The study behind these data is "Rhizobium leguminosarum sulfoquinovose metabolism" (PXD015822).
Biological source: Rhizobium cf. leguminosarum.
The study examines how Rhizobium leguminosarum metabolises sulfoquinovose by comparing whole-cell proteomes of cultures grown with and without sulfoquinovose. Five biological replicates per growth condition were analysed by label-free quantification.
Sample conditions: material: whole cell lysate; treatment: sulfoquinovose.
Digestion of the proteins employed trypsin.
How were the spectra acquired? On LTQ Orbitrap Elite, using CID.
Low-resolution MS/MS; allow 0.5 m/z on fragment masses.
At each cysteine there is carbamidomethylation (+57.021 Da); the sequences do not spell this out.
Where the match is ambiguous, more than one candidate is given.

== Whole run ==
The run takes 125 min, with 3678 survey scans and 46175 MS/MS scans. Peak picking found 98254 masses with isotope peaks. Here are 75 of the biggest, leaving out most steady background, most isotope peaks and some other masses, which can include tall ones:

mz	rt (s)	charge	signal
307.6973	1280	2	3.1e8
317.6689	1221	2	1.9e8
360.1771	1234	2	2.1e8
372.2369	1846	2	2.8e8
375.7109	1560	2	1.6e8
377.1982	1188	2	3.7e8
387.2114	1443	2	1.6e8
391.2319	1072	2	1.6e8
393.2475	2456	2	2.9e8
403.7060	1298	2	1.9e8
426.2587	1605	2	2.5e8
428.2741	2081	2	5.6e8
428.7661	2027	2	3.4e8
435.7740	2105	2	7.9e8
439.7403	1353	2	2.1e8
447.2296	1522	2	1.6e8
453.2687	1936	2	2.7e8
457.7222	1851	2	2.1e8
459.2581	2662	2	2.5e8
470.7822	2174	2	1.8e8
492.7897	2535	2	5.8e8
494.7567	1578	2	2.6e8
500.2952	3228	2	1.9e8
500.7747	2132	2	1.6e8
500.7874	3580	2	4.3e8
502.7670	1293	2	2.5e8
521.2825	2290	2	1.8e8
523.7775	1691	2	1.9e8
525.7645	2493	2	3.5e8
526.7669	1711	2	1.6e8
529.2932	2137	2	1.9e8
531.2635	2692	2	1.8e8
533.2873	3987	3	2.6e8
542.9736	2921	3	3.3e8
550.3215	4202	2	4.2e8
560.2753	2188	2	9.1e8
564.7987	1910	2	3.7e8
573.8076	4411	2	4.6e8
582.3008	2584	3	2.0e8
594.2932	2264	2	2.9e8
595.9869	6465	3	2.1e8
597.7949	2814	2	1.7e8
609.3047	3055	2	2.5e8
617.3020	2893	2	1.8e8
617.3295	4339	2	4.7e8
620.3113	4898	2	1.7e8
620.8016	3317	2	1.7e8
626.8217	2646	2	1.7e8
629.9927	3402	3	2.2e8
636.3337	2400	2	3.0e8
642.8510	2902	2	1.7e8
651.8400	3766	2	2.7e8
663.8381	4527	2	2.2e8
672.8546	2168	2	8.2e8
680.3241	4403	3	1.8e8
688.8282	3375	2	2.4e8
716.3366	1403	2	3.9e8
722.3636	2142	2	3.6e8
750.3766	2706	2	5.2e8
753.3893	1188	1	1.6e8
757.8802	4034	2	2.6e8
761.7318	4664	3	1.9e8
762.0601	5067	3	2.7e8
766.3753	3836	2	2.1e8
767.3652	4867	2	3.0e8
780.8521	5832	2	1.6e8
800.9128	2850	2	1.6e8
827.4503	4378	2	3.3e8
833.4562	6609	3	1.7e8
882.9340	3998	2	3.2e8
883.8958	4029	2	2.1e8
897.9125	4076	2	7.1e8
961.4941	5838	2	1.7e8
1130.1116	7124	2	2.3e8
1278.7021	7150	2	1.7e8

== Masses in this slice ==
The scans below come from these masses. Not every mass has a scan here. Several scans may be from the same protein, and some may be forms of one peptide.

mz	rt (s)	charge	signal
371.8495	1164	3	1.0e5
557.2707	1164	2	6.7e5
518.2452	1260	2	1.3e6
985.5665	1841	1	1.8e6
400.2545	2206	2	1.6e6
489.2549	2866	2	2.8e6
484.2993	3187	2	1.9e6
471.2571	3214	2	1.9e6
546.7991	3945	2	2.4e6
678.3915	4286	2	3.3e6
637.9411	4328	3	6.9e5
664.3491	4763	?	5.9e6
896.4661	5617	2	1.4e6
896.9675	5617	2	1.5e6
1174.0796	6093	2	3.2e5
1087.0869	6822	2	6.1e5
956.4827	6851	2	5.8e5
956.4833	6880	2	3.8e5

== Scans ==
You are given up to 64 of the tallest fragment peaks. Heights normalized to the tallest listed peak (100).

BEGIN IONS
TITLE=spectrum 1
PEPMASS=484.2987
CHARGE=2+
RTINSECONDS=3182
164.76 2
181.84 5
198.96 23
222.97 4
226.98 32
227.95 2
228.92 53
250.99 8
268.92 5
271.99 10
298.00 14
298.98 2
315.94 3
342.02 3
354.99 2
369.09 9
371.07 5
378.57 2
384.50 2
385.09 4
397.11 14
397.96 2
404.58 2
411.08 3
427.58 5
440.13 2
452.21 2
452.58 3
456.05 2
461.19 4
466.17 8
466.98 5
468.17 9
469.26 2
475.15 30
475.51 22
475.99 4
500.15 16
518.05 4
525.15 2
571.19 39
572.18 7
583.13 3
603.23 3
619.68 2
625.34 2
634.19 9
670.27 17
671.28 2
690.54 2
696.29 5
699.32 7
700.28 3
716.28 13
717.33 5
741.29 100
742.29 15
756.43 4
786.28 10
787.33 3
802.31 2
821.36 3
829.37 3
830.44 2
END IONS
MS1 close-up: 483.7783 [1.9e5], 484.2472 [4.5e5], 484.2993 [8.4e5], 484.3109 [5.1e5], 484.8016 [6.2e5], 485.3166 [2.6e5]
Proposed peptide: IIAVADIPR
ID confidence: near certain, 99%
Source protein: Acetoacetate--CoA ligase (HLI17_16055, A0A7Y2R5L0, Rhizobium laguerreae)
Ion assignments:
  271.99 y2
  385.09 y3
  500.15 y4
  571.19 y5
  670.27 y6
  741.29 y7
  371.07 y7²⁺
  427.58 y8²⁺
  226.98 b2
  298.00 b3
  397.11 b4
  468.17 b5
  583.13 b6
  696.29 b7
  198.96 a2
  475.15 precursor-H2O²⁺
  397.96 b4 M+1
  469.26 b5 M+1
  572.18 y5 M+1
  671.28 y6 M+1
  742.29 y7 M+1

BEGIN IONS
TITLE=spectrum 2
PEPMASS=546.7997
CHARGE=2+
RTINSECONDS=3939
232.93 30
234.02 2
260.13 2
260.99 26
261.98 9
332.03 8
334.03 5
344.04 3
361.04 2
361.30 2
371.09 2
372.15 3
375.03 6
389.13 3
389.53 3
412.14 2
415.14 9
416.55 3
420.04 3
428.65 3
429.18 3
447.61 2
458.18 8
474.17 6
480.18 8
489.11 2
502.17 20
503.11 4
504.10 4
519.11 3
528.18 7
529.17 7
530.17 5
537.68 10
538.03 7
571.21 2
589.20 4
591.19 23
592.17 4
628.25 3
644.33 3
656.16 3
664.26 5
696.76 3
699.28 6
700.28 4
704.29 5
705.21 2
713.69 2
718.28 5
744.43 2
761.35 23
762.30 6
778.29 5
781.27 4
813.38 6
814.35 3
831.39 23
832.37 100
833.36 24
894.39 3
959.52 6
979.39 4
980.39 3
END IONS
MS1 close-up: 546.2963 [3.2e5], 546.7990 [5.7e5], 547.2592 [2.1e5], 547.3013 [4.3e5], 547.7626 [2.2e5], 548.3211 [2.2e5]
Proposed peptide: LFAGLSELKD
ID confidence: near certain, 99%
Source protein: Acetoacetate--CoA ligase (HLI17_16055, A0A7Y2R5L0, Rhizobium laguerreae)
Ion assignments:
  375.03 y3
  591.19 y5
  704.29 y6
  761.35 y7
  832.37 y8
  979.39 y9
  260.99 b2
  332.03 b3
  389.13 b4
  502.17 b5
  589.20 b6
  718.28 b7
  831.39 b8
  959.52 b9
  480.18 b9²⁺
  371.09 b4-H2O
  571.21 b6-H2O
  813.38 b8-H2O
  232.93 a2
  361.04 a4
  474.17 a5
  537.68 precursor-H2O²⁺
  503.11 b5 M+1
  592.17 y5 M+1
  705.21 y6 M+1
  762.30 y7 M+1
  833.36 y8 M+1
  980.39 y9 M+1

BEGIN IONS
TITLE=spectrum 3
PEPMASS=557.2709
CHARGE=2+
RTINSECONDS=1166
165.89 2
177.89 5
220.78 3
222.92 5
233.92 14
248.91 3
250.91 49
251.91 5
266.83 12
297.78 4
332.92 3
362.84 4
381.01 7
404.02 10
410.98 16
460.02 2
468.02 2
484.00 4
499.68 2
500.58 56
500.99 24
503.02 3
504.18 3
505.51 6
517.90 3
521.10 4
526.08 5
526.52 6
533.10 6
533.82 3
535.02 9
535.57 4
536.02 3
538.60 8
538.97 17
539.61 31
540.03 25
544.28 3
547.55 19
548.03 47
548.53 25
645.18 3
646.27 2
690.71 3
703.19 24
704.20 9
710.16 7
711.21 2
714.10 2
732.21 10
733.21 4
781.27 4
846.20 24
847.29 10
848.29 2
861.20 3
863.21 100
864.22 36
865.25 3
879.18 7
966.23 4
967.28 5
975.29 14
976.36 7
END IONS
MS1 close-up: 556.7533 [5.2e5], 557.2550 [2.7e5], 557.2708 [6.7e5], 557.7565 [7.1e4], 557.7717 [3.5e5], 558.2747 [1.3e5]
Proposed peptide: LHCGLEAGEK
ID confidence: near certain, 99%
Source protein: Acetoacetate--CoA ligase (HLI17_16055, A0A7Y2R5L0, Rhizobium laguerreae)
Ion assignments:
  332.92 y3
  404.02 y4
  533.10 y5
  266.83 y5²⁺
  703.19 y7
  863.21 y8
  500.58 y9²⁺
  250.91 b2
  410.98 b3
  468.02 b4
  710.16 b6
  781.27 b7
  967.28 b9
  846.20 y8-NH3
  233.92 b2-NH3
  222.92 a2
  548.03 precursor-H2O²⁺
  704.20 y7 M+1
  711.21 b6 M+1
  847.29 y8-NH3 M+1
  864.22 y8 M+1

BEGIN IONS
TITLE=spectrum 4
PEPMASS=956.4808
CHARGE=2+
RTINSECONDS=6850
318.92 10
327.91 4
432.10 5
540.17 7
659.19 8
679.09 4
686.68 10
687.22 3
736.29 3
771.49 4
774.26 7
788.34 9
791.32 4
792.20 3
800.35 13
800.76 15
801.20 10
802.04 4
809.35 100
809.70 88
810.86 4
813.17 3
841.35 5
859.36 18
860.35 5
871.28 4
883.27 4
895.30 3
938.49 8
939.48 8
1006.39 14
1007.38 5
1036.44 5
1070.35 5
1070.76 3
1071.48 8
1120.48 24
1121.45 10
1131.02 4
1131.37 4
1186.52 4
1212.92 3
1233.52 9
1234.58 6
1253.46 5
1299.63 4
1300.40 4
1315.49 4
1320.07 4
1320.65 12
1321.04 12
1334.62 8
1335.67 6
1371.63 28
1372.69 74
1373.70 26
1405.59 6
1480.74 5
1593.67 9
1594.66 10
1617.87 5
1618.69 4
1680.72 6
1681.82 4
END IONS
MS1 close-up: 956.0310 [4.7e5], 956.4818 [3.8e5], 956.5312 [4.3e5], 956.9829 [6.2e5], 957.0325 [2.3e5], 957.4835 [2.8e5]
Proposed peptide: FFPDATLNFAENLLSGR
ID confidence: near certain, 99%
Source protein: Acetoacetate--CoA ligase (HLI17_16055, A0A7Y2R5L0, Rhizobium laguerreae)
Ion assignments:
  318.92 y3
  432.10 y4
  659.19 y6
  788.34 y7
  859.36 y8
  1006.39 y9
  1120.48 y10
  1233.52 y11
  1334.62 y12
  1405.59 y13
  809.35 y15²⁺
  679.09 b6
  1253.46 b11
  1480.74 b13
  1593.67 b14
  1680.72 b15
  841.35 y8-H2O
  800.35 y15-H2O²⁺
  774.26 b7-H2O
  1036.44 b9-NH3
  860.35 y8 M+1
  1007.38 y9 M+1
  1121.45 y10 M+1
  1234.58 y11 M+1
  1335.67 y12 M+1
  1594.66 b14 M+1
  1681.82 b15 M+1

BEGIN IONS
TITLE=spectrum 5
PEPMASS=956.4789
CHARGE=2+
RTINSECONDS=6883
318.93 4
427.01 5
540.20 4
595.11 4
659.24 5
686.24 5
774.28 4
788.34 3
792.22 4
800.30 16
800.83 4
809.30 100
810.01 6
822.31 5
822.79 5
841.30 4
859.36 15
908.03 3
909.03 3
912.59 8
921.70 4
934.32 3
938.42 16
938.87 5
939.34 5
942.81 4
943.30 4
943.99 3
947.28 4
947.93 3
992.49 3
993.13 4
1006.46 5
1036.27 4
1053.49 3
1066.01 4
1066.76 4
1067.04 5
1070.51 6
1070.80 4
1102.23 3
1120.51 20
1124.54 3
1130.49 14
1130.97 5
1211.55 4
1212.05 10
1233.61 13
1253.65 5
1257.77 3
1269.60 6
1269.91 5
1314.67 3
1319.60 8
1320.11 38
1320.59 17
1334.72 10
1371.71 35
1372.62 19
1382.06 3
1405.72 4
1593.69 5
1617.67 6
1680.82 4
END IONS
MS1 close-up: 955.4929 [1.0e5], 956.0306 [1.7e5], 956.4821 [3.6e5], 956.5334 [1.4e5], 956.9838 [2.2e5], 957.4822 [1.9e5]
The same precursor as scan 4. Shared peaks include scan 4's y7, y8, y9, y10, y11, y12, y13 and y15²⁺.
Proposed peptide: FFPDATLNFAENLLSGR
ID confidence: near certain, 99%
Source protein: Acetoacetate--CoA ligase (HLI17_16055, A0A7Y2R5L0, Rhizobium laguerreae)
Ion assignments:
  659.24 y6
  788.34 y7
  859.36 y8
  1006.46 y9
  1120.51 y10
  1233.61 y11
  1334.72 y12
  1405.72 y13
  1617.67 y15
  809.30 y15²⁺
  792.22 b7
  1053.49 b9
  1124.54 b10
  1253.65 b11
  1593.69 b14
  1680.82 b15
  841.30 y8-H2O
  800.30 y15-H2O²⁺
  774.28 b7-H2O

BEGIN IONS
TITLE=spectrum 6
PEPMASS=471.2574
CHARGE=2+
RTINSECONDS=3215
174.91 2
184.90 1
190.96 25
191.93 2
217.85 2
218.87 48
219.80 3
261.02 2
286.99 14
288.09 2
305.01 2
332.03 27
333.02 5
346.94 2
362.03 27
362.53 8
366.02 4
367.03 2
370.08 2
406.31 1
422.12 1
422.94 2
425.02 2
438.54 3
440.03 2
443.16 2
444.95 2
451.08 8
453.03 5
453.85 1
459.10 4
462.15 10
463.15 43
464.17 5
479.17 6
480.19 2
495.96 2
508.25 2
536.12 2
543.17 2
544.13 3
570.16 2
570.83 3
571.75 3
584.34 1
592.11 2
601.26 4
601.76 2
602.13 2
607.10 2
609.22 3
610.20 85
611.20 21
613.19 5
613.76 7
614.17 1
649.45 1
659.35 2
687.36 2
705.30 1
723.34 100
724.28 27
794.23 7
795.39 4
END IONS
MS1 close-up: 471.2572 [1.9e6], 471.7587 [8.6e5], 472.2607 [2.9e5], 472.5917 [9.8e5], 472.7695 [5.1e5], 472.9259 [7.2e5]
Proposed peptide: FAIFGTSAK
ID confidence: near certain, 99%
Source protein: Acetoacetate--CoA ligase (HLI17_16055, A0A7Y2R5L0, Rhizobium laguerreae)
Ion assignments:
  305.01 y3
  463.15 y5
  610.20 y6
  723.34 y7
  362.03 y7²⁺
  218.87 b2
  332.03 b3
  479.17 b4
  724.28 b7
  286.99 y3-H2O
  190.96 a2
  609.22 a6
  462.15 precursor-H2O²⁺
  464.17 y5 M+1
  480.19 b4 M+1
  611.20 y6 M+1

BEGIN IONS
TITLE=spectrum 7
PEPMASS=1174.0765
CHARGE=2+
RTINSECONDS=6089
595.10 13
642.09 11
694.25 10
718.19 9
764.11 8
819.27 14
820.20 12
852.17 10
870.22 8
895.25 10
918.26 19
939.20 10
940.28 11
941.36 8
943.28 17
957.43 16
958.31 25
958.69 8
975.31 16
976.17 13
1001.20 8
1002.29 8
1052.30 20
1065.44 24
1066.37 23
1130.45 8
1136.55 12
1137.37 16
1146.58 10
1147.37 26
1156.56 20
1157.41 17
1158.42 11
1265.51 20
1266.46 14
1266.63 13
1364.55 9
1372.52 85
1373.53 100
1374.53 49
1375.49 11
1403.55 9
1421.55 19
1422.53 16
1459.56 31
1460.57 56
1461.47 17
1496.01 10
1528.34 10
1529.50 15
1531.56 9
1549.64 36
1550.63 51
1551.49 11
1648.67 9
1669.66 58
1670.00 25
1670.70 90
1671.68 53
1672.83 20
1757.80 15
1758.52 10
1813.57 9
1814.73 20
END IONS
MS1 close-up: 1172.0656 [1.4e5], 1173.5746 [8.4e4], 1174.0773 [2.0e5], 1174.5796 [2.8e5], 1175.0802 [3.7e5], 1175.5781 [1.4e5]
Proposed peptide: LMTSTGSPLSPEGFTFVYDGIK
ID confidence: very likely, 90%
Source protein: Acetoacetate--CoA ligase (HLI17_16055, A0A7Y2R5L0, Rhizobium laguerreae)
Ion assignments:
  595.10 y5
  694.25 y6
  1146.58 y10
  1372.52 y12
  1459.56 y13
  1669.66 y15
  1813.57 y17
  975.31 b10
  870.22 b9-H2O
  957.43 b10-H2O
  976.17 b10 M+1

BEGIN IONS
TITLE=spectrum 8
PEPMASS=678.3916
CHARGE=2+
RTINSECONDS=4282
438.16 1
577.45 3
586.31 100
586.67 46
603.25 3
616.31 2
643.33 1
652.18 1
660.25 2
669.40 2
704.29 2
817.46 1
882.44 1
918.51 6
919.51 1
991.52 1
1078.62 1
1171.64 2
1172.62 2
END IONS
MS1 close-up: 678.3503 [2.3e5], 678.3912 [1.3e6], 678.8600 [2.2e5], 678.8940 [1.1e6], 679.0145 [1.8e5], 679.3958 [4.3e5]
Proposed peptide: LAPGVTLTEDLVK
ID confidence: near certain, 99%
Source protein: Acetoacetate--CoA ligase (HLI17_16055, A0A7Y2R5L0, Rhizobium laguerreae)
Ion assignments:
  603.25 y5
  704.29 y6
  918.51 y8
  1171.64 y11
  586.31 y11²⁺
  438.16 b5
  882.44 b9
  577.45 y11-H2O²⁺
  669.40 precursor-H2O²⁺
  919.51 y8 M+1
  1172.62 y11 M+1

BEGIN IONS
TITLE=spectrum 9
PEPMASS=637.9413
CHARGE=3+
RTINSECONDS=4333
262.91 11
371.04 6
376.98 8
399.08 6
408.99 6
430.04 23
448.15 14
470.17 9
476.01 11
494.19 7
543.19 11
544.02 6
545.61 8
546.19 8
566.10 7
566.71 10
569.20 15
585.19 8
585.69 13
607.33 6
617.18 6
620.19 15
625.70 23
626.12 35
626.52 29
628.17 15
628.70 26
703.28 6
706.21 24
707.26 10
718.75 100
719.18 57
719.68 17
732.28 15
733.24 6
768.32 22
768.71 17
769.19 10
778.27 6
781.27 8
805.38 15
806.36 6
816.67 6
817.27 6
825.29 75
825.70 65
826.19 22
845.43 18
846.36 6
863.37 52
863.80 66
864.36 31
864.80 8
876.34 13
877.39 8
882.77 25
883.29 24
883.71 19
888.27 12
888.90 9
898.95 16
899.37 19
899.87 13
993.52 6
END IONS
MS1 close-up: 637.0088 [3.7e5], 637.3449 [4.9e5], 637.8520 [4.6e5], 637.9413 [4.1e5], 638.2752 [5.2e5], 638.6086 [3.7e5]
Proposed peptide: FDNVWCHGDFAEWTK
ID confidence: near certain, 99%
Source protein: Acetoacetate--CoA ligase (HLI17_16055, A0A7Y2R5L0, Rhizobium laguerreae)
Ion assignments:
  781.27 y6
  626.12 y10²⁺
  718.75 y11²⁺
  768.32 y12²⁺
  825.29 y13²⁺
  262.91 b2
  376.98 b3
  566.71 b9²⁺
  805.38 b6-NH3
  546.19 y9²⁺ or y4-NH3
  883.29 b14²⁺ or y14²⁺
  806.36 b6-NH3 M+1

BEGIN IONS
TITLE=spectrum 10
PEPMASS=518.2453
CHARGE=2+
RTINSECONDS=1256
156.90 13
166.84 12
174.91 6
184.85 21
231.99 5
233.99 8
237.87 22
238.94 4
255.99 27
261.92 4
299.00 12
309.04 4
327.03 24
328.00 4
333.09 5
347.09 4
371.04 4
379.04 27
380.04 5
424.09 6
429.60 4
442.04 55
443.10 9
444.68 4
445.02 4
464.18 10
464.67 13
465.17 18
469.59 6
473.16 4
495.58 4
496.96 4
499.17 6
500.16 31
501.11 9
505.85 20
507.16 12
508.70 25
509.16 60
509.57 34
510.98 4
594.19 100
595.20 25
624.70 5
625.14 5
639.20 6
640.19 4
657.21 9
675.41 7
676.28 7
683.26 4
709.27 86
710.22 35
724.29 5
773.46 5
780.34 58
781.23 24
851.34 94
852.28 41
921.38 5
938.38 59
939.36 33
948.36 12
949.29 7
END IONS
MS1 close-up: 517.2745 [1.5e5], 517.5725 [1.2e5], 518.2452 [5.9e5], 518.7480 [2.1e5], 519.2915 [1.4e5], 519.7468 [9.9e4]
Proposed peptide: unidentified

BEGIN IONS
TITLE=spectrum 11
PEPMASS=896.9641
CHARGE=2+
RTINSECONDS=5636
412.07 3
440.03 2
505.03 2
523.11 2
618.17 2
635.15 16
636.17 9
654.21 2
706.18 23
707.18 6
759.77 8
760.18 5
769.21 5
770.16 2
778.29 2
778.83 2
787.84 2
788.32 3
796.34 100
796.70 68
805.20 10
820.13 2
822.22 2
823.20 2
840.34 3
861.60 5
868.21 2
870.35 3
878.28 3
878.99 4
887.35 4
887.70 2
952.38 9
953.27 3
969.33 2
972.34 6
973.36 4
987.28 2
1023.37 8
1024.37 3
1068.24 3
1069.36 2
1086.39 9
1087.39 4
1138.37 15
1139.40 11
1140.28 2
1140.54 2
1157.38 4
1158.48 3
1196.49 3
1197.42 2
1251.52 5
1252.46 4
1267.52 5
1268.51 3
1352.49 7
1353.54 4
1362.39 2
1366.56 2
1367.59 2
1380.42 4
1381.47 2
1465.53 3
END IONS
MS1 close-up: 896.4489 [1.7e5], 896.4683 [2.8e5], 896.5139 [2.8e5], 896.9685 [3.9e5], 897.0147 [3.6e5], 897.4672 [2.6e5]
Proposed peptide: TPGALTLDAFVAPYEAR picked at isotope +1
ID confidence: near certain, 99%
Source protein: Acetoacetate--CoA ligase (HLI17_16055, A0A7Y2R5L0, Rhizobium laguerreae)
Ion assignments:
  635.15 y5
  706.18 y6
  805.20 y7
  952.38 y8
  1023.37 y9
  1138.37 y10
  1251.52 y11
  1352.49 y12
  1465.53 y13
  440.03 b5
  654.21 b7
  769.21 b8
  840.34 b9
  987.28 b10
  1086.39 b11
  1157.38 b12
  523.11 b6-H2O
  822.22 b9-H2O
  969.33 b10-H2O
  412.07 a5
  887.35 precursor-H2O²⁺
  707.18 y6 M+1
  770.16 b8 M+1
  953.27 y8 M+1
  1024.37 y9 M+1
  1087.39 b11 M+1
  1158.48 b12 M+1
  1252.46 y11 M+1
  1353.54 y12 M+1

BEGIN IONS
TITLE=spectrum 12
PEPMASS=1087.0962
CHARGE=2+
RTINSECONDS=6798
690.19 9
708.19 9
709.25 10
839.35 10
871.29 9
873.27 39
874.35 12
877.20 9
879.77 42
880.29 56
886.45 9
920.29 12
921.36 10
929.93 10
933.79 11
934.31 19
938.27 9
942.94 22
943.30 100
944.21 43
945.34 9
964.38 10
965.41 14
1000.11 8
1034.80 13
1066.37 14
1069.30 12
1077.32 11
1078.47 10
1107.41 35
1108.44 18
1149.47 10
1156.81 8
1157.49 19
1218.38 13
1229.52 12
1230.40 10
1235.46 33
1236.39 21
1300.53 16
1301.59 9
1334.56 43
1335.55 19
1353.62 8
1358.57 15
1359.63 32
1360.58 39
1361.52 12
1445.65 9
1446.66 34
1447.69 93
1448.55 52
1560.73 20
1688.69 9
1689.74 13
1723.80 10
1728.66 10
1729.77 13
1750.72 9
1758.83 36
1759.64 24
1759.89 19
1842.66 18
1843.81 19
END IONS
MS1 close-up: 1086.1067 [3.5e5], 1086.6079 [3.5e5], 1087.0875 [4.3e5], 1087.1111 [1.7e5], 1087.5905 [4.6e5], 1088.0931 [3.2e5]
Proposed peptide: SLDVPTIIVQYAGDAEAVALK
ID confidence: very likely, 90%
Source protein: Acetoacetate--CoA ligase (HLI17_16055, A0A7Y2R5L0, Rhizobium laguerreae)
Ion assignments:
  873.27 y9
  1107.41 y11
  1235.46 y12
  1334.56 y13
  1447.69 y14
  1560.73 y15
  1758.83 y17
  880.29 y17²⁺
  839.35 b8
  938.27 b9
  1066.37 b10
  1229.52 b11
  1300.53 b12
  1842.66 b18
  708.19 b7-H2O
  874.35 y9 M+1
  1108.44 y11 M+1
  1230.40 b11 M+1
  1236.39 y12 M+1
  1301.59 b12 M+1
  1335.55 y13 M+1
  1448.55 y14 M+1
  1759.64 y17 M+1
  1843.81 b18 M+1

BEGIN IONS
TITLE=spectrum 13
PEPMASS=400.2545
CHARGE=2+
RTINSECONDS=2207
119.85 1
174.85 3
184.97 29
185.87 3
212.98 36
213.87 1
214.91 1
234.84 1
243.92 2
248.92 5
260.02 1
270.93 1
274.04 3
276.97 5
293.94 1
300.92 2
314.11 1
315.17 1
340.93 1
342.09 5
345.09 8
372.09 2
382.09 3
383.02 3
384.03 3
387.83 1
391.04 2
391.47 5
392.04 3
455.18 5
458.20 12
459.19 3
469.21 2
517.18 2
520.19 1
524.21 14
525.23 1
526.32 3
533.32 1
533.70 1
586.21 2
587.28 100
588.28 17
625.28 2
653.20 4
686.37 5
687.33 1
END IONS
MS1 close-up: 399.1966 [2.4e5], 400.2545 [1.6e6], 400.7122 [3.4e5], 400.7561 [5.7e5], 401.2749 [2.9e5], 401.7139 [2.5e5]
Proposed peptide: IVELAVR
ID confidence: near certain, 99%
Source protein: Acetoacetate--CoA ligase (HLI17_16055, A0A7Y2R5L0, Rhizobium laguerreae)
Ion assignments:
  274.04 y2
  345.09 y3
  458.20 y4
  587.28 y5
  686.37 y6
  212.98 b2
  342.09 b3
  455.18 b4
  526.32 b5
  184.97 a2
  459.19 y4 M+1
  588.28 y5 M+1
  687.33 y6 M+1

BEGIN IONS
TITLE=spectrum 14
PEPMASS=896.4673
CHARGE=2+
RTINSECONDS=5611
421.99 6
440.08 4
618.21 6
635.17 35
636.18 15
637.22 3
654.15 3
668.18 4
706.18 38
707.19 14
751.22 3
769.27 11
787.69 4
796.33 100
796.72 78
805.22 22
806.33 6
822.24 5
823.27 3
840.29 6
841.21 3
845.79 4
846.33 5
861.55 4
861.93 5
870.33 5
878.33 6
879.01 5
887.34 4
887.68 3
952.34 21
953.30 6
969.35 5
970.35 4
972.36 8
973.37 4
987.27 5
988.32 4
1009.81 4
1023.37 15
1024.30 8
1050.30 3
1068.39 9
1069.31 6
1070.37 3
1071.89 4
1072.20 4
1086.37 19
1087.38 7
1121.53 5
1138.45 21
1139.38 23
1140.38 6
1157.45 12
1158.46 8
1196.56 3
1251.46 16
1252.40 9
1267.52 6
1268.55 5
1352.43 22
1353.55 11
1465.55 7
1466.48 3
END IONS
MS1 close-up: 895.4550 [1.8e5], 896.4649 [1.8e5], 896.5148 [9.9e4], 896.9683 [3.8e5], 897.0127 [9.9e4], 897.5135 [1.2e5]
Proposed peptide: TPGALTLDAFVAPYEAR
ID confidence: near certain, 99%
Source protein: Acetoacetate--CoA ligase (HLI17_16055, A0A7Y2R5L0, Rhizobium laguerreae)
Ion assignments:
  635.17 y5
  706.18 y6
  805.22 y7
  952.34 y8
  1023.37 y9
  1138.45 y10
  1251.46 y11
  1352.43 y12
  1465.55 y13
  845.79 y16²⁺
  440.08 b5
  654.15 b7
  769.27 b8
  840.29 b9
  987.27 b10
  1086.37 b11
  1157.45 b12
  618.21 y5-NH3
  421.99 b5-H2O
  751.22 b8-H2O
  822.24 b9-H2O
  969.35 b10-H2O
  1068.39 b11-H2O
  1139.38 b12-H2O
  887.34 precursor-H2O²⁺
  707.19 y6 M+1
  806.33 y7 M+1
  823.27 b9-H2O M+1
  841.21 b9 M+1
  953.30 y8 M+1
  970.35 b10-H2O M+1
  1024.30 y9 M+1
  1069.31 b11-H2O M+1
  1087.38 b11 M+1
  1140.38 b12-H2O M+1
  1158.46 b12 M+1
  1252.40 y11 M+1
  1353.55 y12 M+1
  1466.48 y13 M+1

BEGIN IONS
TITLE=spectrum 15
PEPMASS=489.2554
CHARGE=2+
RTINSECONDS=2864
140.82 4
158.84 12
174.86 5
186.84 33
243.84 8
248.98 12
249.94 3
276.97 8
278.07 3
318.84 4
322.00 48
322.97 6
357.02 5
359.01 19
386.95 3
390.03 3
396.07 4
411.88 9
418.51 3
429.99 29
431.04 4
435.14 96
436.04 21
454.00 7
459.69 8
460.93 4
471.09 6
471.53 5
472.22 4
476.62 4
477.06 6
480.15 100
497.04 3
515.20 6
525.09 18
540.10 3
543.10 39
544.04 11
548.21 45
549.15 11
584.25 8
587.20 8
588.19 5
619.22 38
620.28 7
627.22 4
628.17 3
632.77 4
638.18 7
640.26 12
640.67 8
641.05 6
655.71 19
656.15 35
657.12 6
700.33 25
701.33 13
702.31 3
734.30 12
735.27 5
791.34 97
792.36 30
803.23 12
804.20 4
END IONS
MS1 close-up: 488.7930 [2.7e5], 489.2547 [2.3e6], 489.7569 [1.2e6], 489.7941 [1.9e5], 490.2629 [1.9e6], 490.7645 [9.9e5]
Proposed peptide: GEGDAIIFR
ID confidence: near certain, 99%
Source protein: Acetoacetate--CoA ligase (HLI17_16055, A0A7Y2R5L0, Rhizobium laguerreae)
Ion assignments:
  174.86 y1
  322.00 y2
  435.14 y3
  548.21 y4
  619.22 y5
  734.30 y6
  791.34 y7
  396.07 y7²⁺
  186.84 b2
  243.84 b3
  359.01 b4
  429.99 b5
  543.10 b6
  656.15 b7
  803.23 b8
  525.09 b6-H2O
  638.18 b7-H2O
  158.84 a2
  480.15 precursor-H2O²⁺
  431.04 b5 M+1
  436.04 y3 M+1
  544.04 b6 M+1
  549.15 y4 M+1
  620.28 y5 M+1
  657.12 b7 M+1
  735.27 y6 M+1
  792.36 y7 M+1
  804.20 b8 M+1

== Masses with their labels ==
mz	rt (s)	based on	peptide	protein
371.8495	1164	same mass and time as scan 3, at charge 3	LHCGLEAGEK	Acetoacetate--CoA ligase (A0A7Y2R5L0)
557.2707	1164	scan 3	LHCGLEAGEK	Acetoacetate--CoA ligase (A0A7Y2R5L0)
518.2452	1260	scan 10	unlabelled	-
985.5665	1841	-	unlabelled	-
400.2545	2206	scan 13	IVELAVR	Acetoacetate--CoA ligase (A0A7Y2R5L0)
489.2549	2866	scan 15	GEGDAIIFR	Acetoacetate--CoA ligase (A0A7Y2R5L0)
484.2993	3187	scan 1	IIAVADIPR	Acetoacetate--CoA ligase (A0A7Y2R5L0)
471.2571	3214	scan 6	FAIFGTSAK	Acetoacetate--CoA ligase (A0A7Y2R5L0)
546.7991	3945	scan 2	LFAGLSELKD	Acetoacetate--CoA ligase (A0A7Y2R5L0)
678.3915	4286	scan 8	LAPGVTLTEDLVK	Acetoacetate--CoA ligase (A0A7Y2R5L0)
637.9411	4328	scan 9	FDNVWCHGDFAEWTK	Acetoacetate--CoA ligase (A0A7Y2R5L0)
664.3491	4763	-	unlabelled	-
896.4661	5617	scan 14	TPGALTLDAFVAPYEAR	Acetoacetate--CoA ligase (A0A7Y2R5L0)
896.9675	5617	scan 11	TPGALTLDAFVAPYEAR picked at isotope +1	Acetoacetate--CoA ligase (A0A7Y2R5L0)
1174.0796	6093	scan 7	LMTSTGSPLSPEGFTFVYDGIK	Acetoacetate--CoA ligase (A0A7Y2R5L0)
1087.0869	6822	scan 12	SLDVPTIIVQYAGDAEAVALK	Acetoacetate--CoA ligase (A0A7Y2R5L0)
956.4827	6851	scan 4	FFPDATLNFAENLLSGR	Acetoacetate--CoA ligase (A0A7Y2R5L0)
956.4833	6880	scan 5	FFPDATLNFAENLLSGR	Acetoacetate--CoA ligase (A0A7Y2R5L0)

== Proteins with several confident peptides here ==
- Scans 1, 2, 3, 4, 5, 6, 7, 8, 9, 11, 12, 13, 14 and 15: 12 peptides of Acetoacetate--CoA ligase (HLI17_16055, A0A7Y2R5L0, Rhizobium laguerreae). These scans cover residues 82-107, 216-253, 298-307, 356-364, 387-408, 496-510, 568-580, 599-607, 613-619 and 641-650 of its 650 residues.